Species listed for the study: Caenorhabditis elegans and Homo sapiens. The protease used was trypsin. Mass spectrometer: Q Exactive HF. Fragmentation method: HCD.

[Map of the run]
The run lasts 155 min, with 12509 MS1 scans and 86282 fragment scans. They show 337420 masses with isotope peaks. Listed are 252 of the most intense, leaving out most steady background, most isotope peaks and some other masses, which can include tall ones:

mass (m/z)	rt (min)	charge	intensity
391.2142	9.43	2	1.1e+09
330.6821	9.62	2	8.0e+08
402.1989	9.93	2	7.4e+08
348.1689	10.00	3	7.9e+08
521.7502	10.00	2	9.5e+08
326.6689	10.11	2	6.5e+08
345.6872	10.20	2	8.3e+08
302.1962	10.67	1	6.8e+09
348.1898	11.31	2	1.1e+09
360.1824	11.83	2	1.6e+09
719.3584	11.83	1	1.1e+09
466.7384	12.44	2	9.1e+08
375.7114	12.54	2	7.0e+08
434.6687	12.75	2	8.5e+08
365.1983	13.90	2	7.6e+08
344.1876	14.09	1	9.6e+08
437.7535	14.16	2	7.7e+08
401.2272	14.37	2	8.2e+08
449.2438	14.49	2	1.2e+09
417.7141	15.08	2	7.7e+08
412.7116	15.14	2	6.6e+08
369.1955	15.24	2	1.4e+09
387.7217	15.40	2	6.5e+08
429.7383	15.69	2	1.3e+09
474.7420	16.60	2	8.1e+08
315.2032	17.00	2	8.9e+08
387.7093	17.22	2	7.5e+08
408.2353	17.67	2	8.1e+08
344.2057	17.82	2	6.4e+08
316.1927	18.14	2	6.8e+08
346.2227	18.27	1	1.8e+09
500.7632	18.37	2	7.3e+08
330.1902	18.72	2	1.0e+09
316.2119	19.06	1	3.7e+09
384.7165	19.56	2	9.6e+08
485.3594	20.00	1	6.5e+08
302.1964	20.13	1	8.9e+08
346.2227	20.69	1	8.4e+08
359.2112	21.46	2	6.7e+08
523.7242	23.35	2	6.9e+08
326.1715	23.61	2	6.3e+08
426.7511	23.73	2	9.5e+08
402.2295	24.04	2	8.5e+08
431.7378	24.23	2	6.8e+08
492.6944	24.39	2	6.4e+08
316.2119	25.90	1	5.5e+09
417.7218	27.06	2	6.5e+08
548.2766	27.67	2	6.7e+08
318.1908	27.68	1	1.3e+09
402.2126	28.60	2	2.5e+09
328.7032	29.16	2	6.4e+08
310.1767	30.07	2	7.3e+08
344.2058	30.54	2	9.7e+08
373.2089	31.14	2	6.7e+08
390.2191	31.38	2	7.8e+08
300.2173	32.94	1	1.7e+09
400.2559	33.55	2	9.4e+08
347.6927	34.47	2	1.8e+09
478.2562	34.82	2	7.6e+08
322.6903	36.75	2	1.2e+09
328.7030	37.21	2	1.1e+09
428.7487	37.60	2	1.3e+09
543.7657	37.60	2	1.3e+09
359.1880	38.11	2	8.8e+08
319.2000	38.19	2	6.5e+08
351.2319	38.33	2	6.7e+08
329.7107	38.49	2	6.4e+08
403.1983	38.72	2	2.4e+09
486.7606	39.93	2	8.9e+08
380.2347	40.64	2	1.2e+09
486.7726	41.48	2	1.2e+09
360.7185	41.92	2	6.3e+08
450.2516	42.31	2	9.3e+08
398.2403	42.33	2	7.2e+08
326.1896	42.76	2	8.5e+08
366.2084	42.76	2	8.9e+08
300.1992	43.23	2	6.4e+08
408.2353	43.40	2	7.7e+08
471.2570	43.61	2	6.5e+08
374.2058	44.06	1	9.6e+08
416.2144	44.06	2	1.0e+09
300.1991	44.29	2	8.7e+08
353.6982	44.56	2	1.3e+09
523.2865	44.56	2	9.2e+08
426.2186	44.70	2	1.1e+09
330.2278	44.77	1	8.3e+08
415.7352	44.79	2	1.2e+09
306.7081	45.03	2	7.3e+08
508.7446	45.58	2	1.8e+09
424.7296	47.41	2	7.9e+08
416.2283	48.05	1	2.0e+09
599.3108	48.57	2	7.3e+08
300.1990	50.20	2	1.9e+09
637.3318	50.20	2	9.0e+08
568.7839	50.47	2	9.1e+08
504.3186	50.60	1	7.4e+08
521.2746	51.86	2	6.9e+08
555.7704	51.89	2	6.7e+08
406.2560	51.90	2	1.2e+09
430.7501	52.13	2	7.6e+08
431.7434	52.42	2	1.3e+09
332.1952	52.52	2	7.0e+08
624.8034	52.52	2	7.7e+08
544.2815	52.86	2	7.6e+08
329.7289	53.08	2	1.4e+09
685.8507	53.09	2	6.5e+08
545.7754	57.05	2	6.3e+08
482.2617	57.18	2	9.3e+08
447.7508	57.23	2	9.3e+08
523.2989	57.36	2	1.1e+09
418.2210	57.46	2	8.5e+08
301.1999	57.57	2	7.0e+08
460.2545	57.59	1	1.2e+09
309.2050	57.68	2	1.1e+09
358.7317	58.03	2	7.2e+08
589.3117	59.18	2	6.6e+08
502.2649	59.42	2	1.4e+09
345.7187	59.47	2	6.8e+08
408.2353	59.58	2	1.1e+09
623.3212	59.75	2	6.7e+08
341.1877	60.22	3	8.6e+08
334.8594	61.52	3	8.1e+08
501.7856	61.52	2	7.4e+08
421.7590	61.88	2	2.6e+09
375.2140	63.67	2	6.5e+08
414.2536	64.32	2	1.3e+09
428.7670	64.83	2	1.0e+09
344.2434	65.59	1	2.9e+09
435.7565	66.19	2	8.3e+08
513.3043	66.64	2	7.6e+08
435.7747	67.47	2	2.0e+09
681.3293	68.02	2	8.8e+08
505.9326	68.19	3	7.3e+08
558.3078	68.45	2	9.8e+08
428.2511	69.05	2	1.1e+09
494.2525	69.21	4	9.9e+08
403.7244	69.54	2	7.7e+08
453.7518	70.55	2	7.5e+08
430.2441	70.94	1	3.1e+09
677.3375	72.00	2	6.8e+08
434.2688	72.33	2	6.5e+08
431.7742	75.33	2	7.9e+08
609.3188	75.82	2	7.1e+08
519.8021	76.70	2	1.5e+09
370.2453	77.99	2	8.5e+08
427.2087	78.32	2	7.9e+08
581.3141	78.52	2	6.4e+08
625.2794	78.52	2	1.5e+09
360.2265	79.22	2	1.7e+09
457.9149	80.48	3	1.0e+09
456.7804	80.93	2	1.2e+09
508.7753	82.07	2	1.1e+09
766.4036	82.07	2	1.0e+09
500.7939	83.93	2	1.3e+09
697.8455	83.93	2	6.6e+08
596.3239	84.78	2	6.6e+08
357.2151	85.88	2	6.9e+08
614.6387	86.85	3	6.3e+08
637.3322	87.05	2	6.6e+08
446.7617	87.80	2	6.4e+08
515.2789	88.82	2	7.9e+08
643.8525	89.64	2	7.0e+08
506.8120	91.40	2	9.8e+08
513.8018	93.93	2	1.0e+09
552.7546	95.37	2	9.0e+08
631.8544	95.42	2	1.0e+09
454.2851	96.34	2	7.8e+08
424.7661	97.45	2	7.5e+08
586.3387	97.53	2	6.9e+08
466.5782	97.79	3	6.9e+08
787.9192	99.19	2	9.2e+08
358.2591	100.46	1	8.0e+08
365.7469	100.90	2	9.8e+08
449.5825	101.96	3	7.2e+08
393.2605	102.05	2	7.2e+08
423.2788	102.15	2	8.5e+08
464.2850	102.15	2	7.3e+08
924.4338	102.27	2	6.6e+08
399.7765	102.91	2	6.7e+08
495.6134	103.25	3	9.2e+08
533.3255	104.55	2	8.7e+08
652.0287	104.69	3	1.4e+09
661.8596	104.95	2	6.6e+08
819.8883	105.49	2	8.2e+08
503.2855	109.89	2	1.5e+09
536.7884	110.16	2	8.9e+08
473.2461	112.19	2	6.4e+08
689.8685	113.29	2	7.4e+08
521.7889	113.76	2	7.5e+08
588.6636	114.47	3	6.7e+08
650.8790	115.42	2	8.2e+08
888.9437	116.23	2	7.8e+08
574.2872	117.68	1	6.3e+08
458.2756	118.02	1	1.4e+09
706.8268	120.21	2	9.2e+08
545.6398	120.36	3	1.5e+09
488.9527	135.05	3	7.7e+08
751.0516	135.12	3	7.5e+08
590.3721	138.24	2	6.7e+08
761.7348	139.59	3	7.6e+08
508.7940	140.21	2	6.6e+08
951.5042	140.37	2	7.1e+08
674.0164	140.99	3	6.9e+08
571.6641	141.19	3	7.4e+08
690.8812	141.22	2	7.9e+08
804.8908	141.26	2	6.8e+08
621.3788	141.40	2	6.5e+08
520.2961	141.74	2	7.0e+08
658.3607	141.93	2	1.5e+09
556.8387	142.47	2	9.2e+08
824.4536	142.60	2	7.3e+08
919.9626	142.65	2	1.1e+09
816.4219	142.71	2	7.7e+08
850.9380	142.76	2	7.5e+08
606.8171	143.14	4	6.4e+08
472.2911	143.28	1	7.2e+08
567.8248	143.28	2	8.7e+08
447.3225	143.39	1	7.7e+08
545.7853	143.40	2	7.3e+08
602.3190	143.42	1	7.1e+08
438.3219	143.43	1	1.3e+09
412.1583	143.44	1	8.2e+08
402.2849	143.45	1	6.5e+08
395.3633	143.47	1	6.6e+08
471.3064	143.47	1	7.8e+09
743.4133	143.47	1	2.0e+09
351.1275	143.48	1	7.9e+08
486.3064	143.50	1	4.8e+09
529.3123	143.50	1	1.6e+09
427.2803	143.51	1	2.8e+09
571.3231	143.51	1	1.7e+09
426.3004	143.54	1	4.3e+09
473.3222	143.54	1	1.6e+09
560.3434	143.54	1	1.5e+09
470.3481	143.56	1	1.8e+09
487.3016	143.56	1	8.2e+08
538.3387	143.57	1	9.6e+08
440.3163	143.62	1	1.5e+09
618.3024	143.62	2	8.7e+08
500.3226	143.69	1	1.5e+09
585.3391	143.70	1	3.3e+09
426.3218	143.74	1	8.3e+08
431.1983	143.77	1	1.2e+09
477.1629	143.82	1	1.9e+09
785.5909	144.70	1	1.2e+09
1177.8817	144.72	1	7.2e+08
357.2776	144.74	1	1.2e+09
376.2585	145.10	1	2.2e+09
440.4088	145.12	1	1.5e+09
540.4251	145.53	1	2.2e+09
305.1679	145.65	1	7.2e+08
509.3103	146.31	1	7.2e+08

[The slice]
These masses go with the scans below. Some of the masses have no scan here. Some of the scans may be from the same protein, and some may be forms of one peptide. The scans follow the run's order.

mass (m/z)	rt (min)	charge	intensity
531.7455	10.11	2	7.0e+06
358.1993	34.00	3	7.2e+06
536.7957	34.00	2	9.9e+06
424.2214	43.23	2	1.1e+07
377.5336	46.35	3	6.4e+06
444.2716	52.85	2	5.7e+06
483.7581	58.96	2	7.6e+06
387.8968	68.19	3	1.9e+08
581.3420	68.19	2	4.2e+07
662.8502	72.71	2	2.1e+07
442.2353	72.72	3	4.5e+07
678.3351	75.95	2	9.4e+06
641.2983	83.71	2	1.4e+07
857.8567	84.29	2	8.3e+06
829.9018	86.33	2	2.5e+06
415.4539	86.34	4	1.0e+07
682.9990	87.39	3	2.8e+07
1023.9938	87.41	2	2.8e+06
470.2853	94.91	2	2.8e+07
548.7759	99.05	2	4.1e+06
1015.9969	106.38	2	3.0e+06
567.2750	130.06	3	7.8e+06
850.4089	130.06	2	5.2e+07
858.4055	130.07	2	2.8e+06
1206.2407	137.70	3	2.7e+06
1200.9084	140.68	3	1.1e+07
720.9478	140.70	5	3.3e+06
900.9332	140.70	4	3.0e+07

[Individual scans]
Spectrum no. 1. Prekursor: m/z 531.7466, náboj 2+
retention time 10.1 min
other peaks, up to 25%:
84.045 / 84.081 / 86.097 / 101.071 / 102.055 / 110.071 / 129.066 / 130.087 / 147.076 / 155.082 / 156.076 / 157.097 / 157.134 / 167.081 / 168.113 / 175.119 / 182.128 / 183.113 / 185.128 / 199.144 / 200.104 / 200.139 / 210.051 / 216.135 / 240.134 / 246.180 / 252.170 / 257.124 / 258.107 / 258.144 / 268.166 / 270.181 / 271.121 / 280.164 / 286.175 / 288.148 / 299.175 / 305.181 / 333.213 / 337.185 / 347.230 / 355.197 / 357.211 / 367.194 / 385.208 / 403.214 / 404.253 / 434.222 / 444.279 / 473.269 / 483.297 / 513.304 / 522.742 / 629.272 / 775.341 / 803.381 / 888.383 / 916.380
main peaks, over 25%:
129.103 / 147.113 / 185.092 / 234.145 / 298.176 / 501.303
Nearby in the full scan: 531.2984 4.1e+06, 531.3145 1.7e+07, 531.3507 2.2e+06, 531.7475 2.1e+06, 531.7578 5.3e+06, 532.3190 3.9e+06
Call: MRPEDGTEK
How sure: fairly high, 95%
Source protein: Lysine--tRNA ligase (kars-1, Q22099)
Peak annotations: 147.11 -> y1, 129.10 -> y1-H2O, 385.21 -> b3, 84.08 -> immonium K-NH3, 130.09 -> y1-NH3, 102.06 -> immonium E, 84.05 -> immonium E-H2O, 271.12 -> b2-NH3, 258.14 -> y2-H2O, 629.27 -> b5, 888.38 -> a8, 522.74 -> prec-H2O++, 357.21 -> a3, 288.15 -> b2, 367.19 -> b3-H2O, 775.34 -> y7, 434.22 -> y4, 916.38 -> b8

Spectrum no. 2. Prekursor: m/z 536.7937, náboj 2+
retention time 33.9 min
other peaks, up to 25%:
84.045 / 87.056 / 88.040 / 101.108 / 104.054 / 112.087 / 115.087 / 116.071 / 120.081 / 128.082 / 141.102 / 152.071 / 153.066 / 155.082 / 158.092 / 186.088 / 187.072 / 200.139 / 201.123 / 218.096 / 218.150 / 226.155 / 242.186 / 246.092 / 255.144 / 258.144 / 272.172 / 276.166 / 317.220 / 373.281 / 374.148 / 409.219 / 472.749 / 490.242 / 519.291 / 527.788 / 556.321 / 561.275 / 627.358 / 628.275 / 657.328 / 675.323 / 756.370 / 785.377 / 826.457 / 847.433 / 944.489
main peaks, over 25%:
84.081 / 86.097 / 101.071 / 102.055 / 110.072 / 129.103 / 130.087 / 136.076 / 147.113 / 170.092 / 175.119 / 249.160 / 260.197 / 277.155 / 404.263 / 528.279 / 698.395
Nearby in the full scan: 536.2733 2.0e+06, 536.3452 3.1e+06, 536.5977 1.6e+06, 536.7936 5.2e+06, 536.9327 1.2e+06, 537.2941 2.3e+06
Call: KPGMGVADVAK
How sure: high, 98%
Source protein: HMG box domain-containing protein (hmg-1.1, G5EFV4)
Peak annotations: 147.11 -> y1, 129.10 -> y1-H2O, 84.08 -> immonium K-NH3, 528.28 -> prec-NH3++, 130.09 -> y1-NH3, 218.15 -> y2, 88.04 -> immonium D, 101.11 -> a1, 756.37 -> b8, 104.05 -> immonium M, 944.49 -> y10, 317.22 -> y3, 472.75 -> y10++, 847.43 -> y9, 246.09 -> GMG internal, 226.16 -> b2, 201.12 -> y2-NH3, 200.14 -> y2-H2O, 527.79 -> prec-H2O++

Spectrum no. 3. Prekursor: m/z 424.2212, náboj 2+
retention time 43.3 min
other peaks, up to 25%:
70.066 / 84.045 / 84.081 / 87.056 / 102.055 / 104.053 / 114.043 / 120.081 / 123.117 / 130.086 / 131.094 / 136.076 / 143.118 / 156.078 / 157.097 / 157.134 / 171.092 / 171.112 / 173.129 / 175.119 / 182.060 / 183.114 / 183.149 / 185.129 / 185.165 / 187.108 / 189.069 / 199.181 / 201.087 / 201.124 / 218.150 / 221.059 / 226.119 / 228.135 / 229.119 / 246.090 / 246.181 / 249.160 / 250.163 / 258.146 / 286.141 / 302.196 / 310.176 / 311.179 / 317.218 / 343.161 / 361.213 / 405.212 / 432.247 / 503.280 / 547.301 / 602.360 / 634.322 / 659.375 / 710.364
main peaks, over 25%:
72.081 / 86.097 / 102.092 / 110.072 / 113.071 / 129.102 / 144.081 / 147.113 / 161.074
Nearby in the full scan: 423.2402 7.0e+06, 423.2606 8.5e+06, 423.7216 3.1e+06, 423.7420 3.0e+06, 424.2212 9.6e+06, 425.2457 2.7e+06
Relative to scan 2, this peptide measures about 225.14 Da lighter. The peaks in common include that scan's y1, y2 and y3.
Call: GMGVADVAK
How sure: high, 99%
Source protein: HMG box domain-containing protein (hmg-1.1, G5EFV4)
Peak annotations: 147.11 -> y1, 72.08 -> immonium V, 129.10 -> y1-H2O, 161.07 -> a2, 130.09 -> y1-NH3, 659.38 -> y7, 84.08 -> immonium K-NH3, 218.15 -> y2, 189.07 -> b2, 503.28 -> y5, 343.16 -> GVAD internal, 201.12 -> y2-NH3, 317.22 -> y3, 286.14 -> VAD internal, 228.14 -> GVA internal, 602.36 -> y6, 246.09 -> b3, 432.25 -> y4, 104.05 -> immonium M

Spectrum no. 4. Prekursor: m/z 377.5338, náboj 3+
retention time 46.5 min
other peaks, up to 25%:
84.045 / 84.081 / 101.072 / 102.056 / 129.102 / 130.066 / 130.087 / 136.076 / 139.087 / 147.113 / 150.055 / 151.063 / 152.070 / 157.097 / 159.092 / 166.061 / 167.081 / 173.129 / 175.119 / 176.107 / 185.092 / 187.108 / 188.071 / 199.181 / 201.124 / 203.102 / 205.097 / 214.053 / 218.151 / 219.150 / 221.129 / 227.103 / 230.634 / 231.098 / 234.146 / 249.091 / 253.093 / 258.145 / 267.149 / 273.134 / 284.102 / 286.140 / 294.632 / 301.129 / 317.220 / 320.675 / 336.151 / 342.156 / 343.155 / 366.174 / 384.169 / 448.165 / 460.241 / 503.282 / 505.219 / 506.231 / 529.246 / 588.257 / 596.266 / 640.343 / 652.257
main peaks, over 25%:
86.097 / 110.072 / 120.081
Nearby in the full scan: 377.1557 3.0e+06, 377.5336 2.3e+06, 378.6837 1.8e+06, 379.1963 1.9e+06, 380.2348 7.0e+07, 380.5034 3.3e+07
Call: K[Carboxymethyl]PGMGVADVAK
How sure: low, 40%
Runners-up: anything else - low, 60%
Source protein: HMG box domain-containing protein (hmg-1.1, G5EFV4), if the peptide is right
Peak annotations: 129.10 -> y1-H2O, 147.11 -> y1, 84.08 -> immonium K-NH3, 130.09 -> y1-NH3, 503.28 -> y5, 218.15 -> y2, 201.12 -> y2-NH3, 529.25 -> b5, 317.22 -> y3

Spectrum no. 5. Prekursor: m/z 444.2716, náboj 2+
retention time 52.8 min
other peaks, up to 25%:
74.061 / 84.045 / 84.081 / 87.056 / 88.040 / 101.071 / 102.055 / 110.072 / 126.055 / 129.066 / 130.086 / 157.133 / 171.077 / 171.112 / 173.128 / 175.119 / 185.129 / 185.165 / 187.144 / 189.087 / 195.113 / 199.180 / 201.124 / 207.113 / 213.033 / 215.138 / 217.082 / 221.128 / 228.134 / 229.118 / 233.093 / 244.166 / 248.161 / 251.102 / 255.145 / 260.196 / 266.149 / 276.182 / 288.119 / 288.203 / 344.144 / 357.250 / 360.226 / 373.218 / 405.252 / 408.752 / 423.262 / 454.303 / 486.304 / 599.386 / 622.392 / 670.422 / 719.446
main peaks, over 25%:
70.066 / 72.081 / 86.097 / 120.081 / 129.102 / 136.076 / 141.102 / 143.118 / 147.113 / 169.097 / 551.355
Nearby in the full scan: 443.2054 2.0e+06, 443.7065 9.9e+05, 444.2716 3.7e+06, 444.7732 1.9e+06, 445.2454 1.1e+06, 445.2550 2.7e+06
Call: APPAPPPLK
How sure: high, 99%
Source protein: Uncharacterized protein (C08F8.9, Q7YX96)
Peak annotations: 141.10 -> a2, 86.10 -> immonium L/I, 70.07 -> immonium P, 551.36 -> y5, 169.10 -> b2, 147.11 -> y1, 129.10 -> y1-H2O, 454.30 -> y4, 84.08 -> immonium K-NH3, 719.45 -> y7, 408.75 -> y8++, 130.09 -> y1-NH3, 360.23 -> y7++, 266.15 -> b3, 195.11 -> PP internal, 357.25 -> y3, 260.20 -> y2, 622.39 -> y6, 276.18 -> y5++, 405.25 -> PPPL internal

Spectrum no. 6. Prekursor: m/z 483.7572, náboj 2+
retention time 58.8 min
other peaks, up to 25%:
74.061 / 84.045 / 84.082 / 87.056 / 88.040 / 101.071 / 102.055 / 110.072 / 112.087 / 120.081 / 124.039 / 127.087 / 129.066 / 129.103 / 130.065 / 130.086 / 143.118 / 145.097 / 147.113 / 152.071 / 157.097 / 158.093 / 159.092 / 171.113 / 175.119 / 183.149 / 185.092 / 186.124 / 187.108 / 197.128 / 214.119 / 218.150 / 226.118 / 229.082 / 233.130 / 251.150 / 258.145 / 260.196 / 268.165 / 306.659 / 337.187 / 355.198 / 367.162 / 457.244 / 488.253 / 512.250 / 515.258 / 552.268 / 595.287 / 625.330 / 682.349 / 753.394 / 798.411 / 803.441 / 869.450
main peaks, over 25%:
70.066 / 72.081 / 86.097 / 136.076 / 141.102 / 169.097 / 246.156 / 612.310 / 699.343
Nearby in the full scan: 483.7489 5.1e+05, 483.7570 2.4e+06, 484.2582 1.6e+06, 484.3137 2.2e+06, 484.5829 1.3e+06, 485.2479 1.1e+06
Call: PAVSPPGDAR
How sure: high, 99%
Source protein: NADH-ubiquinone oxidoreductase 75 kDa subunit, mitochondrial (nuo-5, Q9N4Y8)
Peak annotations: 169.10 -> b2, 246.16 -> y2, 70.07 -> immonium P, 141.10 -> a2, 72.08 -> immonium V, 612.31 -> y6, 699.34 -> y7, 798.41 -> y8, 157.10 -> SP-CO internal, 175.12 -> y1, 268.17 -> b3, 869.45 -> y9, 515.26 -> y5, 306.66 -> y6++, 355.20 -> b4, 187.11 -> VS internal, 367.16 -> PPGD internal, 337.19 -> b4-H2O, 171.11 -> AV internal, 185.09 -> SP internal, 143.12 -> AV-CO internal, 258.15 -> AVS internal, 595.29 -> y6-NH3, 88.04 -> immonium D, 158.09 -> y1-NH3, 112.09 -> immonium R-NH3

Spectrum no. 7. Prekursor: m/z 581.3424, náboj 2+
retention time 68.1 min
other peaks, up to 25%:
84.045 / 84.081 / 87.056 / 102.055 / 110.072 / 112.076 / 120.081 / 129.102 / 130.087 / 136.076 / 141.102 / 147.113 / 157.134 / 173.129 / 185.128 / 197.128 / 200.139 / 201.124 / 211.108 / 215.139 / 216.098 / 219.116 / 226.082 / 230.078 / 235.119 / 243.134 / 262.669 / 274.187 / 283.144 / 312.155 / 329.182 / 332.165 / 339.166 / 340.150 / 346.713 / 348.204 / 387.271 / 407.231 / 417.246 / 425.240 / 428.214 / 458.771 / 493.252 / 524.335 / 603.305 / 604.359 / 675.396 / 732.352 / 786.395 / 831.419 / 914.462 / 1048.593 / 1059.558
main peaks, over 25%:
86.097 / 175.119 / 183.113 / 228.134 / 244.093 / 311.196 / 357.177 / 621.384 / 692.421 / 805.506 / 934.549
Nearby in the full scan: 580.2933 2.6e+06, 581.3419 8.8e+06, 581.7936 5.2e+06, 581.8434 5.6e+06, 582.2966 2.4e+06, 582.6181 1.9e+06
Call: LNEIAPHLVR
How sure: high, 99%
Source protein: NADH-ubiquinone oxidoreductase 75 kDa subunit, mitochondrial (nuo-5, Q9N4Y8)
Peak annotations: 86.10 -> immonium L/I, 621.38 -> y5, 692.42 -> y6, 228.13 -> b2, 357.18 -> b3, 805.51 -> y7, 175.12 -> y1, 244.09 -> NE internal, 934.55 -> y8, 311.20 -> y5++, 211.11 -> b2-NH3, 340.15 -> b3-NH3, 200.14 -> a2, 235.12 -> PH internal, 110.07 -> immonium H, 387.27 -> y3, 215.14 -> EI-CO internal, 604.36 -> y5-NH3, 1048.59 -> y9, 102.06 -> immonium E, 274.19 -> y2, 216.10 -> NE-CO internal, 329.18 -> a3, 226.08 -> NE-H2O internal, 428.21 -> NEIA internal, 524.34 -> y4, 458.77 -> y8-H2O++, 346.71 -> y6++, 243.13 -> EI internal, 348.20 -> PHL internal, 339.17 -> b3-H2O, 87.06 -> immonium N, 84.05 -> immonium E-H2O, 675.40 -> y6-NH3
Probably mixed in: LAM[Oxidation]VEADLER [z=2] - 185.13 -> b2, 332.17 -> b3, 417.25 -> y3, 732.35 -> y6, 831.42 -> y7

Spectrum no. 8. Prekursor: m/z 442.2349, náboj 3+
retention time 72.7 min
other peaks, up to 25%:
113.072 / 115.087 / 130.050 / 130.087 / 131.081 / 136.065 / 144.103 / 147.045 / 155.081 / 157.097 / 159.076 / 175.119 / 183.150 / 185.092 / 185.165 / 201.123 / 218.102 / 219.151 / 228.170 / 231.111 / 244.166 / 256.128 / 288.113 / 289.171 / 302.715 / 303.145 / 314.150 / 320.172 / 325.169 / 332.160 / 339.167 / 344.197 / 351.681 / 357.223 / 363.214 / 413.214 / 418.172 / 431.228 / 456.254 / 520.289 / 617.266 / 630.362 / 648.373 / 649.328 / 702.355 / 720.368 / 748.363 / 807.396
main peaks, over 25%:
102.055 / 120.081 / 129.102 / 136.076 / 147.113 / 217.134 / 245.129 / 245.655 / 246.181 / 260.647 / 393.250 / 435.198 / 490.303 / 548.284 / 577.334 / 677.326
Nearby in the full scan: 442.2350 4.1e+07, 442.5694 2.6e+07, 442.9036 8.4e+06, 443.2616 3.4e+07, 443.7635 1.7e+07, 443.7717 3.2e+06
Call: YRDLEASPFVK
How sure: high, 99%
Source protein: NADH-ubiquinone oxidoreductase 75 kDa subunit, mitochondrial (nuo-5, Q9N4Y8)
Peak annotations: 435.20 -> b3, 490.30 -> y4, 245.13 -> PF internal, 677.33 -> b5, 548.28 -> b4, 102.06 -> immonium E, 246.18 -> y2, 147.11 -> y1, 217.13 -> PF-CO internal, 120.08 -> immonium F, 245.66 -> y4++, 136.08 -> immonium Y, 129.10 -> y1-H2O, 393.25 -> y3, 577.33 -> y5, 332.16 -> SPF internal, 130.09 -> y1-NH3, 344.20 -> PFV internal, 649.33 -> a5, 520.29 -> a4, 648.37 -> y6, 748.36 -> b6, 303.15 -> b2-NH3, 218.10 -> b3++, 720.37 -> a6, 320.17 -> b2, 157.10 -> SP-CO internal, 418.17 -> b3-NH3, 159.08 -> AS internal, 185.09 -> SP internal, 228.17 -> y2-H2O, 131.08 -> AS-CO internal, 314.15 -> SPF-H2O internal, 630.36 -> y6-H2O, 289.17 -> y5++, 431.23 -> SPFV internal, 339.17 -> b5++, 256.13 -> ASP internal

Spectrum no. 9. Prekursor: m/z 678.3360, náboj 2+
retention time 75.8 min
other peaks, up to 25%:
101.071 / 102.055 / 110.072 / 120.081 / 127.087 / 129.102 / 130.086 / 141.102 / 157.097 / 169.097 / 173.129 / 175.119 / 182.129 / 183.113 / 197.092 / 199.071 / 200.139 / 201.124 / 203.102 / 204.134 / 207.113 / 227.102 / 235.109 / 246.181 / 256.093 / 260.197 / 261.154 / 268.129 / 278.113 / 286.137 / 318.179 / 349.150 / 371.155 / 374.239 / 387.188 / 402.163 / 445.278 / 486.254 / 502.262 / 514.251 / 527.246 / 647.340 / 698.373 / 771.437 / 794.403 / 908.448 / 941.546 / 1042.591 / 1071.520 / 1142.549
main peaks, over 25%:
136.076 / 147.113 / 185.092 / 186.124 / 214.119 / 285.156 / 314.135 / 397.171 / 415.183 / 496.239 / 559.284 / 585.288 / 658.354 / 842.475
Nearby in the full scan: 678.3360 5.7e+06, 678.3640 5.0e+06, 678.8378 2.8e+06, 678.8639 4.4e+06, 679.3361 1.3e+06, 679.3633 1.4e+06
Call: NVAYNFSDAQVK
How sure: high, 99%
Source protein: ENTH domain-containing protein (epn-1, Q9BI71)
Peak annotations: 186.12 -> a2, 214.12 -> b2, 147.11 -> y1, 136.08 -> immonium Y, 285.16 -> b3, 129.10 -> y1-H2O, 1142.55 -> y10, 120.08 -> immonium F, 908.45 -> y8, 130.09 -> y1-NH3, 647.34 -> y6, 445.28 -> y4, 1071.52 -> y9, 794.40 -> y7, 246.18 -> y2, 197.09 -> b2-NH3, 101.07 -> immonium Q, 349.15 -> AYN internal, 374.24 -> y3, 268.13 -> b3-NH3, 402.16 -> SDAQ internal

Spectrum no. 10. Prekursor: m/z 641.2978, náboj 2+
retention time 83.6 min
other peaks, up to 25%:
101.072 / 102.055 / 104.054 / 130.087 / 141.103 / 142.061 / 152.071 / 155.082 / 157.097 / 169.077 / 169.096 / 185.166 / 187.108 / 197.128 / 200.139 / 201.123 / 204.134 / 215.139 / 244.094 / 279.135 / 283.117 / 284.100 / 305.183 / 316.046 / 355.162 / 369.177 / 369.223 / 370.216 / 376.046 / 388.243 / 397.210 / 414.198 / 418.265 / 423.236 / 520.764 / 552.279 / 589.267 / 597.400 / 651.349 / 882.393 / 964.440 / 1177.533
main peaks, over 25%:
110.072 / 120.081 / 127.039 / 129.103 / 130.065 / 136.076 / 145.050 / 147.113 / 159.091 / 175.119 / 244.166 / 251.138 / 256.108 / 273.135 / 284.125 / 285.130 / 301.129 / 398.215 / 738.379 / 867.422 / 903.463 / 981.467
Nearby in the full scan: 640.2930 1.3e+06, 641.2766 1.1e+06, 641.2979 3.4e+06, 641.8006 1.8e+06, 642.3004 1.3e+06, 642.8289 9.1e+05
Call: NWNESVETFR
How sure: high, 99%
Source protein: Prostaglandin E synthase 2 (pges-2, Q21925)
Peak annotations: 273.14 -> a2, 981.47 -> y8, 175.12 -> y1, 159.09 -> immonium W, 738.38 -> y6, 120.08 -> immonium F, 867.42 -> y7, 301.13 -> b2, 423.24 -> y3, 552.28 -> y4, 651.35 -> y5, 964.44 -> y8-NH3, 102.06 -> immonium E, 284.10 -> b2-NH3, 283.12 -> b2-H2O

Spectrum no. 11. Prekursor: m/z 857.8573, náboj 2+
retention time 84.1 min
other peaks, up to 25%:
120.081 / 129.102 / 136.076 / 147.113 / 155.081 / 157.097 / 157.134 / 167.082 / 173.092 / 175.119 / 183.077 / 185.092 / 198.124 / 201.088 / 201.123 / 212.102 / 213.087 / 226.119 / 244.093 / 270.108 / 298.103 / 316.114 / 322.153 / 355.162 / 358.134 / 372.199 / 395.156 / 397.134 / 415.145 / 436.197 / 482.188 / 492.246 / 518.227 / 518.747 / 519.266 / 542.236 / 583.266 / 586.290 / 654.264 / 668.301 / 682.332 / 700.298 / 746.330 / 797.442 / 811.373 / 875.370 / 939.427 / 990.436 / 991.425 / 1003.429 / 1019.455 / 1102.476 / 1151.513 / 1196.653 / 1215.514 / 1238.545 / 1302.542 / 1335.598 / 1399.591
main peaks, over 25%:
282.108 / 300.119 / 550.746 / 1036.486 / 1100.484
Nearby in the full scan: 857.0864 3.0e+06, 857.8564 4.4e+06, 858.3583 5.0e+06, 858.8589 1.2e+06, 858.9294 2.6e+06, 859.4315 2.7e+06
Call: EADPSDPQEYFNM[Oxidation]R
How sure: high, 99%
Source protein: Lysine--tRNA ligase (kars-1, Q22099)
Peak annotations: 1036.49 -> y8-CH4SO, 300.12 -> DPS internal, 1100.48 -> y8, 282.11 -> DPS-H2O internal, 550.75 -> y8++, 298.10 -> b3-H2O, 746.33 -> y5, 415.15 -> DPSD internal, 682.33 -> y5-CH4SO, 583.27 -> y4, 183.08 -> b2-H2O, 519.27 -> y4-CH4SO, 875.37 -> y6, 355.16 -> PQE internal, 811.37 -> y6-CH4SO, 436.20 -> y3, 175.12 -> y1, 700.30 -> y11++, 1335.60 -> y11-CH4SO, 518.75 -> y8-CH4SO++, 1151.51 -> y9-CH4SO, 173.09 -> a2, 668.30 -> y11-CH4SO++, 372.20 -> y3-CH4SO, 136.08 -> immonium Y, 1238.55 -> y10-CH4SO, 1003.43 -> y7, 1215.51 -> y9, 316.11 -> b3, 395.16 -> b4-H2O, 1302.54 -> y10, 1399.59 -> y11, 939.43 -> y7-CH4SO, 542.24 -> y8-NH3++, 322.15 -> y2, 518.23 -> PQEY internal, 482.19 -> b5-H2O, 201.09 -> b2, 120.08 -> immonium F

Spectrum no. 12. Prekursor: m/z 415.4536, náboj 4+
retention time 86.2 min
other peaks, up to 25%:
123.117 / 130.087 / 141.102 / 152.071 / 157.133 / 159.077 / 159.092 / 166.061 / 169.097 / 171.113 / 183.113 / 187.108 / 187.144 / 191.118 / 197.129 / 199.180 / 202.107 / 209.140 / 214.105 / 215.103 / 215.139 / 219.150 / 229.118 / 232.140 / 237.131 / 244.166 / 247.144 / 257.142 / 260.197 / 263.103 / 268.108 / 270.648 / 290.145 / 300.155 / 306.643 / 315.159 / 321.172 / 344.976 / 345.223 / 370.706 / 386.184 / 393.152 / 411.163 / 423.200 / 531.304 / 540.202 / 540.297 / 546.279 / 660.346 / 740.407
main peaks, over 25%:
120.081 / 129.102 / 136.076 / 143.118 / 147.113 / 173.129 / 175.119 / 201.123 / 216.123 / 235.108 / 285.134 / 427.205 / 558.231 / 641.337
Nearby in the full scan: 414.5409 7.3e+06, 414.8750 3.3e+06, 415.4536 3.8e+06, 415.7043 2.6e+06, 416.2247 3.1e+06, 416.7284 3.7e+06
Call: FHTGDVDFVTLHDR
How sure: high, 99%
Source protein: Lysine--tRNA ligase (kars-1, Q22099)
Peak annotations: 120.08 -> immonium F, 285.13 -> b2, 641.34 -> y5, 175.12 -> y1, 427.21 -> y3, 558.23 -> b5, 321.17 -> y5++, 740.41 -> y6, 370.71 -> y6++, 214.11 -> y3++, 386.18 -> b3, 411.16 -> HTGD internal, 270.65 -> y4++, 290.15 -> y2, 257.14 -> a2

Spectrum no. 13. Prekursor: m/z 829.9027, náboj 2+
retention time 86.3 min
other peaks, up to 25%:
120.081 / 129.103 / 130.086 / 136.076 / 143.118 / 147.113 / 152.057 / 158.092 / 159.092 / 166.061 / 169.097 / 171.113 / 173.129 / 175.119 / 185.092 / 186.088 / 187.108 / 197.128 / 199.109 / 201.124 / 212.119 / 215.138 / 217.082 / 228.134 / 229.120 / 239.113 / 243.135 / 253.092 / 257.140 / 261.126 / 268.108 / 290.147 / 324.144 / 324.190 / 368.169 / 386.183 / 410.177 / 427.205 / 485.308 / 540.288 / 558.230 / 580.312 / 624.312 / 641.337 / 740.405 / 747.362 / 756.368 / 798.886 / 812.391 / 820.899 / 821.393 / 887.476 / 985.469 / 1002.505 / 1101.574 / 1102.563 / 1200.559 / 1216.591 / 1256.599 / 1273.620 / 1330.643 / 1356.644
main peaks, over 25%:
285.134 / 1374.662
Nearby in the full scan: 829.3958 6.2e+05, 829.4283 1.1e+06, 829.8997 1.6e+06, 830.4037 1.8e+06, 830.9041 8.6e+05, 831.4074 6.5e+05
Same neutral mass as scan 12, in a different charge state and at about the same time. Shared peaks include scan 12's b2, b3, b5, y1, y2, y3, y5 and y6.
Call: FHTGDVDFVTLHDR
How sure: high, 99%
Source protein: Lysine--tRNA ligase (kars-1, Q22099)
Peak annotations: 285.13 -> b2, 1374.66 -> y12, 175.12 -> y1, 257.14 -> a2, 1273.62 -> y11, 887.48 -> y7, 1101.57 -> y9, 386.18 -> b3, 1002.51 -> y8, 747.36 -> y13-H2O++, 239.11 -> HT internal, 641.34 -> y5, 756.37 -> y13++, 821.39 -> prec-NH3++, 120.08 -> immonium F, 1356.64 -> y12-H2O, 427.21 -> y3, 820.90 -> prec-H2O++, 201.12 -> VT internal, 215.14 -> TL internal, 173.13 -> VT-CO internal, 1216.59 -> y10, 368.17 -> b3-H2O, 540.29 -> y4, 410.18 -> y3-NH3, 558.23 -> b5, 740.41 -> y6, 290.15 -> y2, 253.09 -> HD internal, 624.31 -> y5-NH3, 158.09 -> y1-NH3, 1256.60 -> y11-NH3, 985.47 -> y8-NH3, 197.13 -> TL-H2O internal

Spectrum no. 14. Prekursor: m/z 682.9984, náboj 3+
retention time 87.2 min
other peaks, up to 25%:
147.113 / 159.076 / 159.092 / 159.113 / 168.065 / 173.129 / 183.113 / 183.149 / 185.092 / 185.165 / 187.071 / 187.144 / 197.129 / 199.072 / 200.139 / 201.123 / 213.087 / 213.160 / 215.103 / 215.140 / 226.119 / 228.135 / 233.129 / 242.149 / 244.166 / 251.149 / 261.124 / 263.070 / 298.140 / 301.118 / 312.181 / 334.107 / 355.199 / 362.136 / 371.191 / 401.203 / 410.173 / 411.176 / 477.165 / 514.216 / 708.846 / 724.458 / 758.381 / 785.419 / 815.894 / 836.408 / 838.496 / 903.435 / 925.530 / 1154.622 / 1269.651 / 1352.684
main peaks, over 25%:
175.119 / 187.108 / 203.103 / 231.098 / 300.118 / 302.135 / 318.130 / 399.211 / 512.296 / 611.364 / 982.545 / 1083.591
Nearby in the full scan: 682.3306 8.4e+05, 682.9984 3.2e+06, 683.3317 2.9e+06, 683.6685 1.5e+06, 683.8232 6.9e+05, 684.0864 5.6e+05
Call: TESVDVM[Oxidation]DATGSNIVLSHR
How sure: high, 99%
Source protein: NADH-ubiquinone oxidoreductase 75 kDa subunit, mitochondrial (nuo-5, Q9N4Y8)
Peak annotations: 203.10 -> a2, 231.10 -> b2, 611.36 -> y5, 512.30 -> y4, 982.55 -> y9, 1083.59 -> y10, 175.12 -> y1, 399.21 -> y3, 302.14 -> SVD internal, 300.12 -> b3-H2O, 187.11 -> SV internal, 318.13 -> b3, 1269.65 -> y12, 263.07 -> M[Oxidation]D internal, 159.11 -> SV-CO internal, 201.12 -> LS internal, 1154.62 -> y11, 173.13 -> LS-CO internal, 200.14 -> NI-CO internal, 312.18 -> y2, 925.53 -> y8, 362.14 -> DVM[Oxidation] internal, 708.85 -> y13++, 215.10 -> VD internal, 838.50 -> y7, 724.46 -> y6, 159.08 -> TG internal, 334.11 -> M[Oxidation]DA internal, 228.14 -> NI internal, 213.09 -> b2-H2O, 477.17 -> DVM[Oxidation]D internal, 758.38 -> y14++, 185.17 -> IV-CO internal, 187.07 -> DA internal, 213.16 -> IV internal, 815.89 -> y15++, 183.11 -> LS-H2O internal, 514.22 -> b5-H2O, 401.20 -> SVDV internal

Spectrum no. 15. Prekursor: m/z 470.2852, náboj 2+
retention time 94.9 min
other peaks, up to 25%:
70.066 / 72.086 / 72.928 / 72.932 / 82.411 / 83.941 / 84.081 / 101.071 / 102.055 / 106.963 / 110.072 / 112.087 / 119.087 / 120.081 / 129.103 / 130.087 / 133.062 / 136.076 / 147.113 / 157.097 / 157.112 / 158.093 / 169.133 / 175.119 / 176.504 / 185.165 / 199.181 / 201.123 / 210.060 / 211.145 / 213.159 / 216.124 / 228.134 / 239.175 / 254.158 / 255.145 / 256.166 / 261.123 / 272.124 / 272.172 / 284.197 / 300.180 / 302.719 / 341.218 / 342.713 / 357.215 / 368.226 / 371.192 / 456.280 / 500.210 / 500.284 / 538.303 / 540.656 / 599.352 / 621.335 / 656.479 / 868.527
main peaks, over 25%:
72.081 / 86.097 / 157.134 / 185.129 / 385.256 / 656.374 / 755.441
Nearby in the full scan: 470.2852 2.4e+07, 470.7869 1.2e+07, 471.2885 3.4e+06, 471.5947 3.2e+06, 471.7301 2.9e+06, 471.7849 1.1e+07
Call: ALVGVDIPR
How sure: high, 99%
Source protein: NADH-ubiquinone oxidoreductase 75 kDa subunit, mitochondrial (nuo-5, Q9N4Y8)
Peak annotations: 157.13 -> a2, 656.37 -> y6, 185.13 -> b2, 72.08 -> immonium V, 86.10 -> immonium L/I, 385.26 -> y3, 755.44 -> y7, 255.15 -> y2-NH3, 500.28 -> y4, 272.17 -> y2, 175.12 -> y1, 599.35 -> y5, 157.10 -> VG internal, 185.17 -> LV-CO internal, 70.07 -> immonium P, 272.12 -> GVD internal, 129.10 -> VG-CO internal, 371.19 -> VGVD internal, 341.22 -> b4, 284.20 -> b3, 213.16 -> LV internal, 211.15 -> IP internal, 300.18 -> y5++, 256.17 -> VGV internal, 368.23 -> y3-NH3, 868.53 -> y8, 112.09 -> immonium R-NH3, 158.09 -> y1-NH3

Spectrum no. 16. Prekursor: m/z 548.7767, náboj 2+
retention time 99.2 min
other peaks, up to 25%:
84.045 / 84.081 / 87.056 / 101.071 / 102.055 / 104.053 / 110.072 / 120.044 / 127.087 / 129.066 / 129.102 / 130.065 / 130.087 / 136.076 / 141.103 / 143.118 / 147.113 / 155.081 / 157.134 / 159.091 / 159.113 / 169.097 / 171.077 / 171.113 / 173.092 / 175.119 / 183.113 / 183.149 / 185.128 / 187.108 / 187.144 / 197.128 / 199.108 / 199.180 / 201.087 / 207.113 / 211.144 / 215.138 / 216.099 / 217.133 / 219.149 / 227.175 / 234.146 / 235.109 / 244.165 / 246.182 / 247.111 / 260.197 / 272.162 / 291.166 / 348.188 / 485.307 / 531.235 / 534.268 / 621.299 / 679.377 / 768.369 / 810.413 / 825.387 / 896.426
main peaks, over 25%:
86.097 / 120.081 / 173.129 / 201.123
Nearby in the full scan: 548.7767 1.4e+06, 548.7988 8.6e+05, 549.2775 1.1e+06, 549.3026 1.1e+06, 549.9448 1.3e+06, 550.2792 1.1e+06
Call: SLAGFSWGGSK
How sure: high, 99%
Source protein: Prostaglandin E synthase 2 (pges-2, Q21925)
Peak annotations: 173.13 -> a2, 86.10 -> immonium L/I, 201.12 -> b2, 120.08 -> immonium F, 129.10 -> y1-H2O, 147.11 -> y1, 896.43 -> y9, 84.08 -> immonium K-NH3, 348.19 -> y4, 130.09 -> y1-NH3, 825.39 -> y8, 621.30 -> y6, 534.27 -> y5, 207.11 -> FS-CO internal, 159.09 -> immonium W, 101.07 -> AG-CO internal, 234.15 -> y2, 157.13 -> LA-CO internal, 129.07 -> AG internal, 235.11 -> FS internal, 768.37 -> y7, 291.17 -> y3, 244.17 -> a3, 272.16 -> b3, 183.11 -> b2-H2O, 185.13 -> LA internal

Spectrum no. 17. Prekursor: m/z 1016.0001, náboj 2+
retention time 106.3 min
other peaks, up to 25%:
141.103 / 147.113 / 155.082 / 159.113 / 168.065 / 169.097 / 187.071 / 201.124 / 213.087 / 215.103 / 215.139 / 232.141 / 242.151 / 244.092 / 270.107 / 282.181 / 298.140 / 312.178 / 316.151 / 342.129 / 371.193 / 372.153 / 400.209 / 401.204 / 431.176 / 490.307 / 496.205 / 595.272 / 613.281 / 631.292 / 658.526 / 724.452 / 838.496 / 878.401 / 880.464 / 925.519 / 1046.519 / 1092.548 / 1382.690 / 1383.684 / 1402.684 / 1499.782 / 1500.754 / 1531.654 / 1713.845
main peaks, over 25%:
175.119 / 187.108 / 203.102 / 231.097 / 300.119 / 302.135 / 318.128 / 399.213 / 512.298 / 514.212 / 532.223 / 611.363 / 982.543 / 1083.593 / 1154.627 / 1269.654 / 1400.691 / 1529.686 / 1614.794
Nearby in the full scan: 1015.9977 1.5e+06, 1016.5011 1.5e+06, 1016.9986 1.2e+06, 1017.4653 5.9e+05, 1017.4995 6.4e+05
Against scan 14, this peptide measures about 15.99 Da lighter. The peaks in common include that scan's y5, y6, y7, y8, y9, y10, y11 and y12.
Call: TESVDVMDATGSNIVLSHR
How sure: high, 99%
Source protein: NADH-ubiquinone oxidoreductase 75 kDa subunit, mitochondrial (nuo-5, Q9N4Y8)
Peak annotations: 1400.69 -> y13, 231.10 -> b2, 1269.65 -> y12, 1154.63 -> y11, 175.12 -> y1, 300.12 -> b3-H2O, 982.54 -> y9, 1083.59 -> y10, 532.22 -> b5, 399.21 -> y3, 302.14 -> SVD internal, 318.13 -> b3, 1614.79 -> y15, 512.30 -> y4, 203.10 -> a2, 514.21 -> b5-H2O, 611.36 -> y5, 187.11 -> SV internal, 1499.78 -> y14, 215.10 -> VD internal, 312.18 -> y2, 169.10 -> SV-H2O internal, 298.14 -> ESV-H2O internal, 613.28 -> b6-H2O, 159.11 -> SV-CO internal, 925.52 -> y8, 1383.68 -> y13-NH3, 631.29 -> b6, 838.50 -> y7, 201.12 -> LS internal, 401.20 -> SVDV internal, 213.09 -> b2-H2O, 1382.69 -> y13-H2O, 724.45 -> y6, 316.15 -> ESV internal, 431.18 -> ESVD internal, 1713.85 -> y16, 187.07 -> DA internal

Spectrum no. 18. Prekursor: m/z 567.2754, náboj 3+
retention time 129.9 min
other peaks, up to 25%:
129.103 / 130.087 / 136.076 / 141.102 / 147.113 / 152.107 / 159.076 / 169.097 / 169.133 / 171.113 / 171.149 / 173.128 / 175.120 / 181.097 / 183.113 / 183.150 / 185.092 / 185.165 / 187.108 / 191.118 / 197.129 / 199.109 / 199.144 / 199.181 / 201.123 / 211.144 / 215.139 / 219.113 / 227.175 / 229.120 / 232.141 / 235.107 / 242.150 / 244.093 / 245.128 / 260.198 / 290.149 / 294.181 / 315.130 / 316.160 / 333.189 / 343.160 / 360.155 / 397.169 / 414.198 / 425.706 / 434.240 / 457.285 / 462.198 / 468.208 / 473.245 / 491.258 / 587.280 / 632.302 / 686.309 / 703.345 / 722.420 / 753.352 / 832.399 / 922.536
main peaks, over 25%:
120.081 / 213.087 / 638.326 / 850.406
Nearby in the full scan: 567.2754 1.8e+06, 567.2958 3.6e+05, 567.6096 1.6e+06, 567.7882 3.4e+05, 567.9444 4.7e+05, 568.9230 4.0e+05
Call: FANEVAAFPDFGTTGR
How sure: high, 99%
Source protein: NADH-ubiquinone oxidoreductase 75 kDa subunit, mitochondrial (nuo-5, Q9N4Y8)
Peak annotations: 120.08 -> immonium F, 638.33 -> y6, 213.09 -> PD internal, 850.41 -> b8, 753.35 -> y7, 491.26 -> y5, 425.71 -> y8++, 175.12 -> y1, 185.09 -> PD-CO internal, 201.12 -> EV-CO internal, 244.09 -> NE internal, 343.16 -> NEV internal, 191.12 -> a2, 434.24 -> y4, 171.11 -> VA internal, 219.11 -> b2, 462.20 -> b4, 333.19 -> y3, 242.15 -> VAA internal, 473.25 -> y5-H2O, 832.40 -> b8-H2O, 315.13 -> ANE internal, 360.16 -> FPD internal, 686.31 -> b7-NH3, 232.14 -> y2, 245.13 -> FP internal, 229.12 -> EV internal, 414.20 -> ANEV internal, 159.08 -> GT internal, 290.15 -> AAF internal, 316.16 -> y3-NH3, 632.30 -> b6, 703.35 -> b7

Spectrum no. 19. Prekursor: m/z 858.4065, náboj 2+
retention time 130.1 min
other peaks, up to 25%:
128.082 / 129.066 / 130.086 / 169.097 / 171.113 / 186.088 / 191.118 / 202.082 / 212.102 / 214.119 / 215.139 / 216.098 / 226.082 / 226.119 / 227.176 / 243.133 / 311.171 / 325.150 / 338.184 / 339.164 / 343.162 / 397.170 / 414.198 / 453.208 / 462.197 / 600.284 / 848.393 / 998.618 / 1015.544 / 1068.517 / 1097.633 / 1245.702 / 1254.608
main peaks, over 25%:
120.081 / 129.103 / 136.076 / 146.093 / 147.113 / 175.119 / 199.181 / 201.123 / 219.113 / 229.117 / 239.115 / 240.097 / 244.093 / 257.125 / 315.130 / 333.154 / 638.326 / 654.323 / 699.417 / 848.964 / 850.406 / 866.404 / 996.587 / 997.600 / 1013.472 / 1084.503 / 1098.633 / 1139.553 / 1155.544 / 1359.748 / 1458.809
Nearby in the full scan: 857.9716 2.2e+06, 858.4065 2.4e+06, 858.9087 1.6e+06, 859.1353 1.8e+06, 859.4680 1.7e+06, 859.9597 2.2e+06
Call: FANEVAAFP[Oxidation]DFGTTGR
How sure: very low, 30%
Runners-up: anything else - medium, 70%
Source protein: NADH-ubiquinone oxidoreductase 75 kDa subunit, mitochondrial (nuo-5, Q9N4Y8), if the peptide is right
Peak annotations: 120.08 -> immonium F, 850.41 -> b8, 1155.54 -> y11, 638.33 -> y6, 175.12 -> y1, 1084.50 -> y10, 1013.47 -> y9, 333.15 -> b3, 866.40 -> y8, 219.11 -> b2, 315.13 -> ANE internal, 462.20 -> b4, 343.16 -> NEV internal, 848.39 -> y8-H2O, 1254.61 -> y12, 191.12 -> a2, 414.20 -> ANEV internal, 325.15 -> NEV-H2O internal

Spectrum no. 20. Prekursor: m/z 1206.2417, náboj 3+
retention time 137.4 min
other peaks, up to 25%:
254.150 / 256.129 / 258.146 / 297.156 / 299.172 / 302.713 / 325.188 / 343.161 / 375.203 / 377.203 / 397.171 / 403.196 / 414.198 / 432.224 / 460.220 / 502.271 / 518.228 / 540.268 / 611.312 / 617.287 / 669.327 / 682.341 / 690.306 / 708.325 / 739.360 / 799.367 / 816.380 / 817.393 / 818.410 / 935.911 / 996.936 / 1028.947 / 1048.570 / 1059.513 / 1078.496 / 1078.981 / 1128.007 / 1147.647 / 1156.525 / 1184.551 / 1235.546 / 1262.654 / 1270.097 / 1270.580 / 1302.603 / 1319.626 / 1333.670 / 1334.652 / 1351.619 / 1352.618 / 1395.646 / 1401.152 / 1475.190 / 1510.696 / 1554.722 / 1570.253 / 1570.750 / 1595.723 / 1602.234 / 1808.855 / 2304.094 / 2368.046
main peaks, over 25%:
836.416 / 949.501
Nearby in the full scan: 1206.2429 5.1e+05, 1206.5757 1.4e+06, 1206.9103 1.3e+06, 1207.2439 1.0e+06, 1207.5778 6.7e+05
Call: ANLDPSAFVVYQGHHGDAGAEM[Oxidation]ADVVLPGAAYTEK
How sure: high, 98%
Source protein: NADH-ubiquinone oxidoreductase 75 kDa subunit, mitochondrial (nuo-5, Q9N4Y8)
Peak annotations: 836.42 -> y8, 949.50 -> y9, 1048.57 -> y10, 377.20 -> y3, 414.20 -> b4, 540.27 -> y4, 1570.75 -> y31-CH4SO++ isotope, 1147.65 -> y11, 818.41 -> y8-H2O, 403.20 -> PSAF internal, 299.17 -> b3, 611.31 -> y5, 1602.23 -> y31++, 669.33 -> b7, 397.17 -> b4-NH3, 1128.01 -> y22++, 256.13 -> PSA internal, 460.22 -> PGAAY internal, 1262.65 -> y12, 343.16 -> NLD internal, 297.16 -> PGAA internal, 739.36 -> y7, 816.38 -> b8, 1570.25 -> y31-CH4SO++, 1351.62 -> y26++, 1401.15 -> y27++, 1808.86 -> b17, 258.15 -> y2-H2O, 1319.63 -> y26-CH4SO++, 682.34 -> y6, 1235.55 -> b24++, 1156.53 -> y23++, 1059.51 -> y21++, 799.37 -> b8-NH3

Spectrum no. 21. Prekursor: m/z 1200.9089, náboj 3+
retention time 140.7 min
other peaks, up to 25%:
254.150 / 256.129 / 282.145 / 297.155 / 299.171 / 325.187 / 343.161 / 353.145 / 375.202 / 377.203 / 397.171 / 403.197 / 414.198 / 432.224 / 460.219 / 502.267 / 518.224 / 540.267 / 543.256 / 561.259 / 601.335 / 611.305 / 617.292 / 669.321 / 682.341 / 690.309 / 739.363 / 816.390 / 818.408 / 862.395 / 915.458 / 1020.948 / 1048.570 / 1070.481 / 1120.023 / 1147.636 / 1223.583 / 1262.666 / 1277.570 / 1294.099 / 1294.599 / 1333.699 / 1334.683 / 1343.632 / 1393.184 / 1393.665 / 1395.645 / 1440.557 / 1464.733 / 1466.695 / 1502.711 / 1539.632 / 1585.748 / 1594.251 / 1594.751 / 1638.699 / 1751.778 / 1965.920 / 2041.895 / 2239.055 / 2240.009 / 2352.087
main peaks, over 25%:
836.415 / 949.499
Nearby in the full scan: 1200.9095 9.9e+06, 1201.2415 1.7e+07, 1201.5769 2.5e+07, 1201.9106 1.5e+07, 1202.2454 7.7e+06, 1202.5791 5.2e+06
Relative to scan 20, the neutral mass is about 16.00 Da lighter. Recurring here: that scan's y5, y6, y7, y8, y9, y10, y11 and y12. Moved by the same mass, divided by the ion's charge: scan 20's y22++ to 1120.02, y26++ to 1343.63, y31++ to 1594.25.
Call: ANLDPSAFVVYQGHHGDAGAEMADVVLPGAAYTEK
How sure: high, 99%
Source protein: NADH-ubiquinone oxidoreductase 75 kDa subunit, mitochondrial (nuo-5, Q9N4Y8)
Peak annotations: 836.42 -> y8, 949.50 -> y9, 1594.75 -> y31++ isotope, 1048.57 -> y10, 414.20 -> b4, 540.27 -> y4, 377.20 -> y3, 299.17 -> b3, 403.20 -> PSAF internal, 502.27 -> PSAFV internal, 611.31 -> y5, 1147.64 -> y11, 818.41 -> y8-H2O, 297.16 -> PGAA internal, 1594.25 -> y31++, 256.13 -> PSA internal, 1262.67 -> y12, 460.22 -> PGAAY internal, 1294.60 -> y25++ isotope, 601.34 -> PSAFVV internal, 1333.70 -> y13, 397.17 -> b4-NH3, 739.36 -> y7, 1120.02 -> y22++, 1466.70 -> y28++, 669.32 -> b7, 343.16 -> NLD internal, 816.39 -> b8, 1343.63 -> y26++, 682.34 -> y6, 2239.06 -> y22, 1294.10 -> y25++, 1464.73 -> y14, 915.46 -> b9, 1585.75 -> y31-NH3++, 282.15 -> b3-NH3

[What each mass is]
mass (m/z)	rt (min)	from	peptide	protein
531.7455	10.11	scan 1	MRPEDGTEK	kars-1
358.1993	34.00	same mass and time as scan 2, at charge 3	KPGMGVADVAK	hmg-1.1
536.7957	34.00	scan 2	KPGMGVADVAK	hmg-1.1
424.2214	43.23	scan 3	GMGVADVAK	hmg-1.1
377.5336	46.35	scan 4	K[Carboxymethyl]PGMGVADVAK (only a guess)	hmg-1.1, if the peptide is right
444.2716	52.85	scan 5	APPAPPPLK	C08F8.9
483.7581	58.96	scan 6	PAVSPPGDAR	nuo-5
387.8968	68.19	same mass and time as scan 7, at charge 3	LNEIAPHLVR	nuo-5
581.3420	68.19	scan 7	LNEIAPHLVR	nuo-5
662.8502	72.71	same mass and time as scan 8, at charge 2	YRDLEASPFVK	nuo-5
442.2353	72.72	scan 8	YRDLEASPFVK	nuo-5
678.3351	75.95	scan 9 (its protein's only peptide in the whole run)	NVAYNFSDAQVK	epn-1 (rests on one peptide)
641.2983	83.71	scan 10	NWNESVETFR	pges-2
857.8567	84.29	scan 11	EADPSDPQEYFNM[Oxidation]R	kars-1
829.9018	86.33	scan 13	FHTGDVDFVTLHDR	kars-1
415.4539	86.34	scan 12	FHTGDVDFVTLHDR	kars-1
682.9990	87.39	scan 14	TESVDVM[Oxidation]DATGSNIVLSHR	nuo-5
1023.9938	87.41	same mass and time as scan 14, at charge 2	TESVDVM[Oxidation]DATGSNIVLSHR	nuo-5
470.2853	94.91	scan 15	ALVGVDIPR	nuo-5
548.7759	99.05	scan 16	SLAGFSWGGSK	pges-2
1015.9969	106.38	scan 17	TESVDVMDATGSNIVLSHR	nuo-5
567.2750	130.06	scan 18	FANEVAAFPDFGTTGR	nuo-5
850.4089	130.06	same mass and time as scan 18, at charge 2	FANEVAAFPDFGTTGR	nuo-5
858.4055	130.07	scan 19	FANEVAAFP[Oxidation]DFGTTGR (only a guess)	nuo-5, if the peptide is right
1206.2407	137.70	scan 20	ANLDPSAFVVYQGHHGDAGAEM[Oxidation]ADVVLPGAAYTEK	nuo-5
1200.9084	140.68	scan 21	ANLDPSAFVVYQGHHGDAGAEMADVVLPGAAYTEK	nuo-5
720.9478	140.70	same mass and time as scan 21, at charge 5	ANLDPSAFVVYQGHHGDAGAEMADVVLPGAAYTEK	nuo-5
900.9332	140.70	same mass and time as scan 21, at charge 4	ANLDPSAFVVYQGHHGDAGAEMADVVLPGAAYTEK	nuo-5

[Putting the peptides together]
- Scans 1, 11, 12 and 13: 3 peptides of Lysine--tRNA ligase (kars-1, Q22099). These scans cover residues 47-60, 141-154 and 553-561 of its 572 residues.
- Scans 2 and 3: 2 peptides of HMG box domain-containing protein (hmg-1.1, G5EFV4). These scans cover residues 48-58 of its 95 residues. Scan 4 may belong here too.
- Scans 6, 7, 8, 14, 15, 17, 18, 20 and 21: 7 peptides of NADH-ubiquinone oxidoreductase 75 kDa subunit, mitochondrial (nuo-5, Q9N4Y8). These scans cover residues 54-62, 188-203, 251-269, 558-592, 608-617 and 646-666 of its 729 residues. Scan 19 may belong here too.
- Scans 10 and 16: 2 peptides of Prostaglandin E synthase 2 (pges-2, Q21925). These scans cover residues 13-23 and 212-221 of its 347 residues.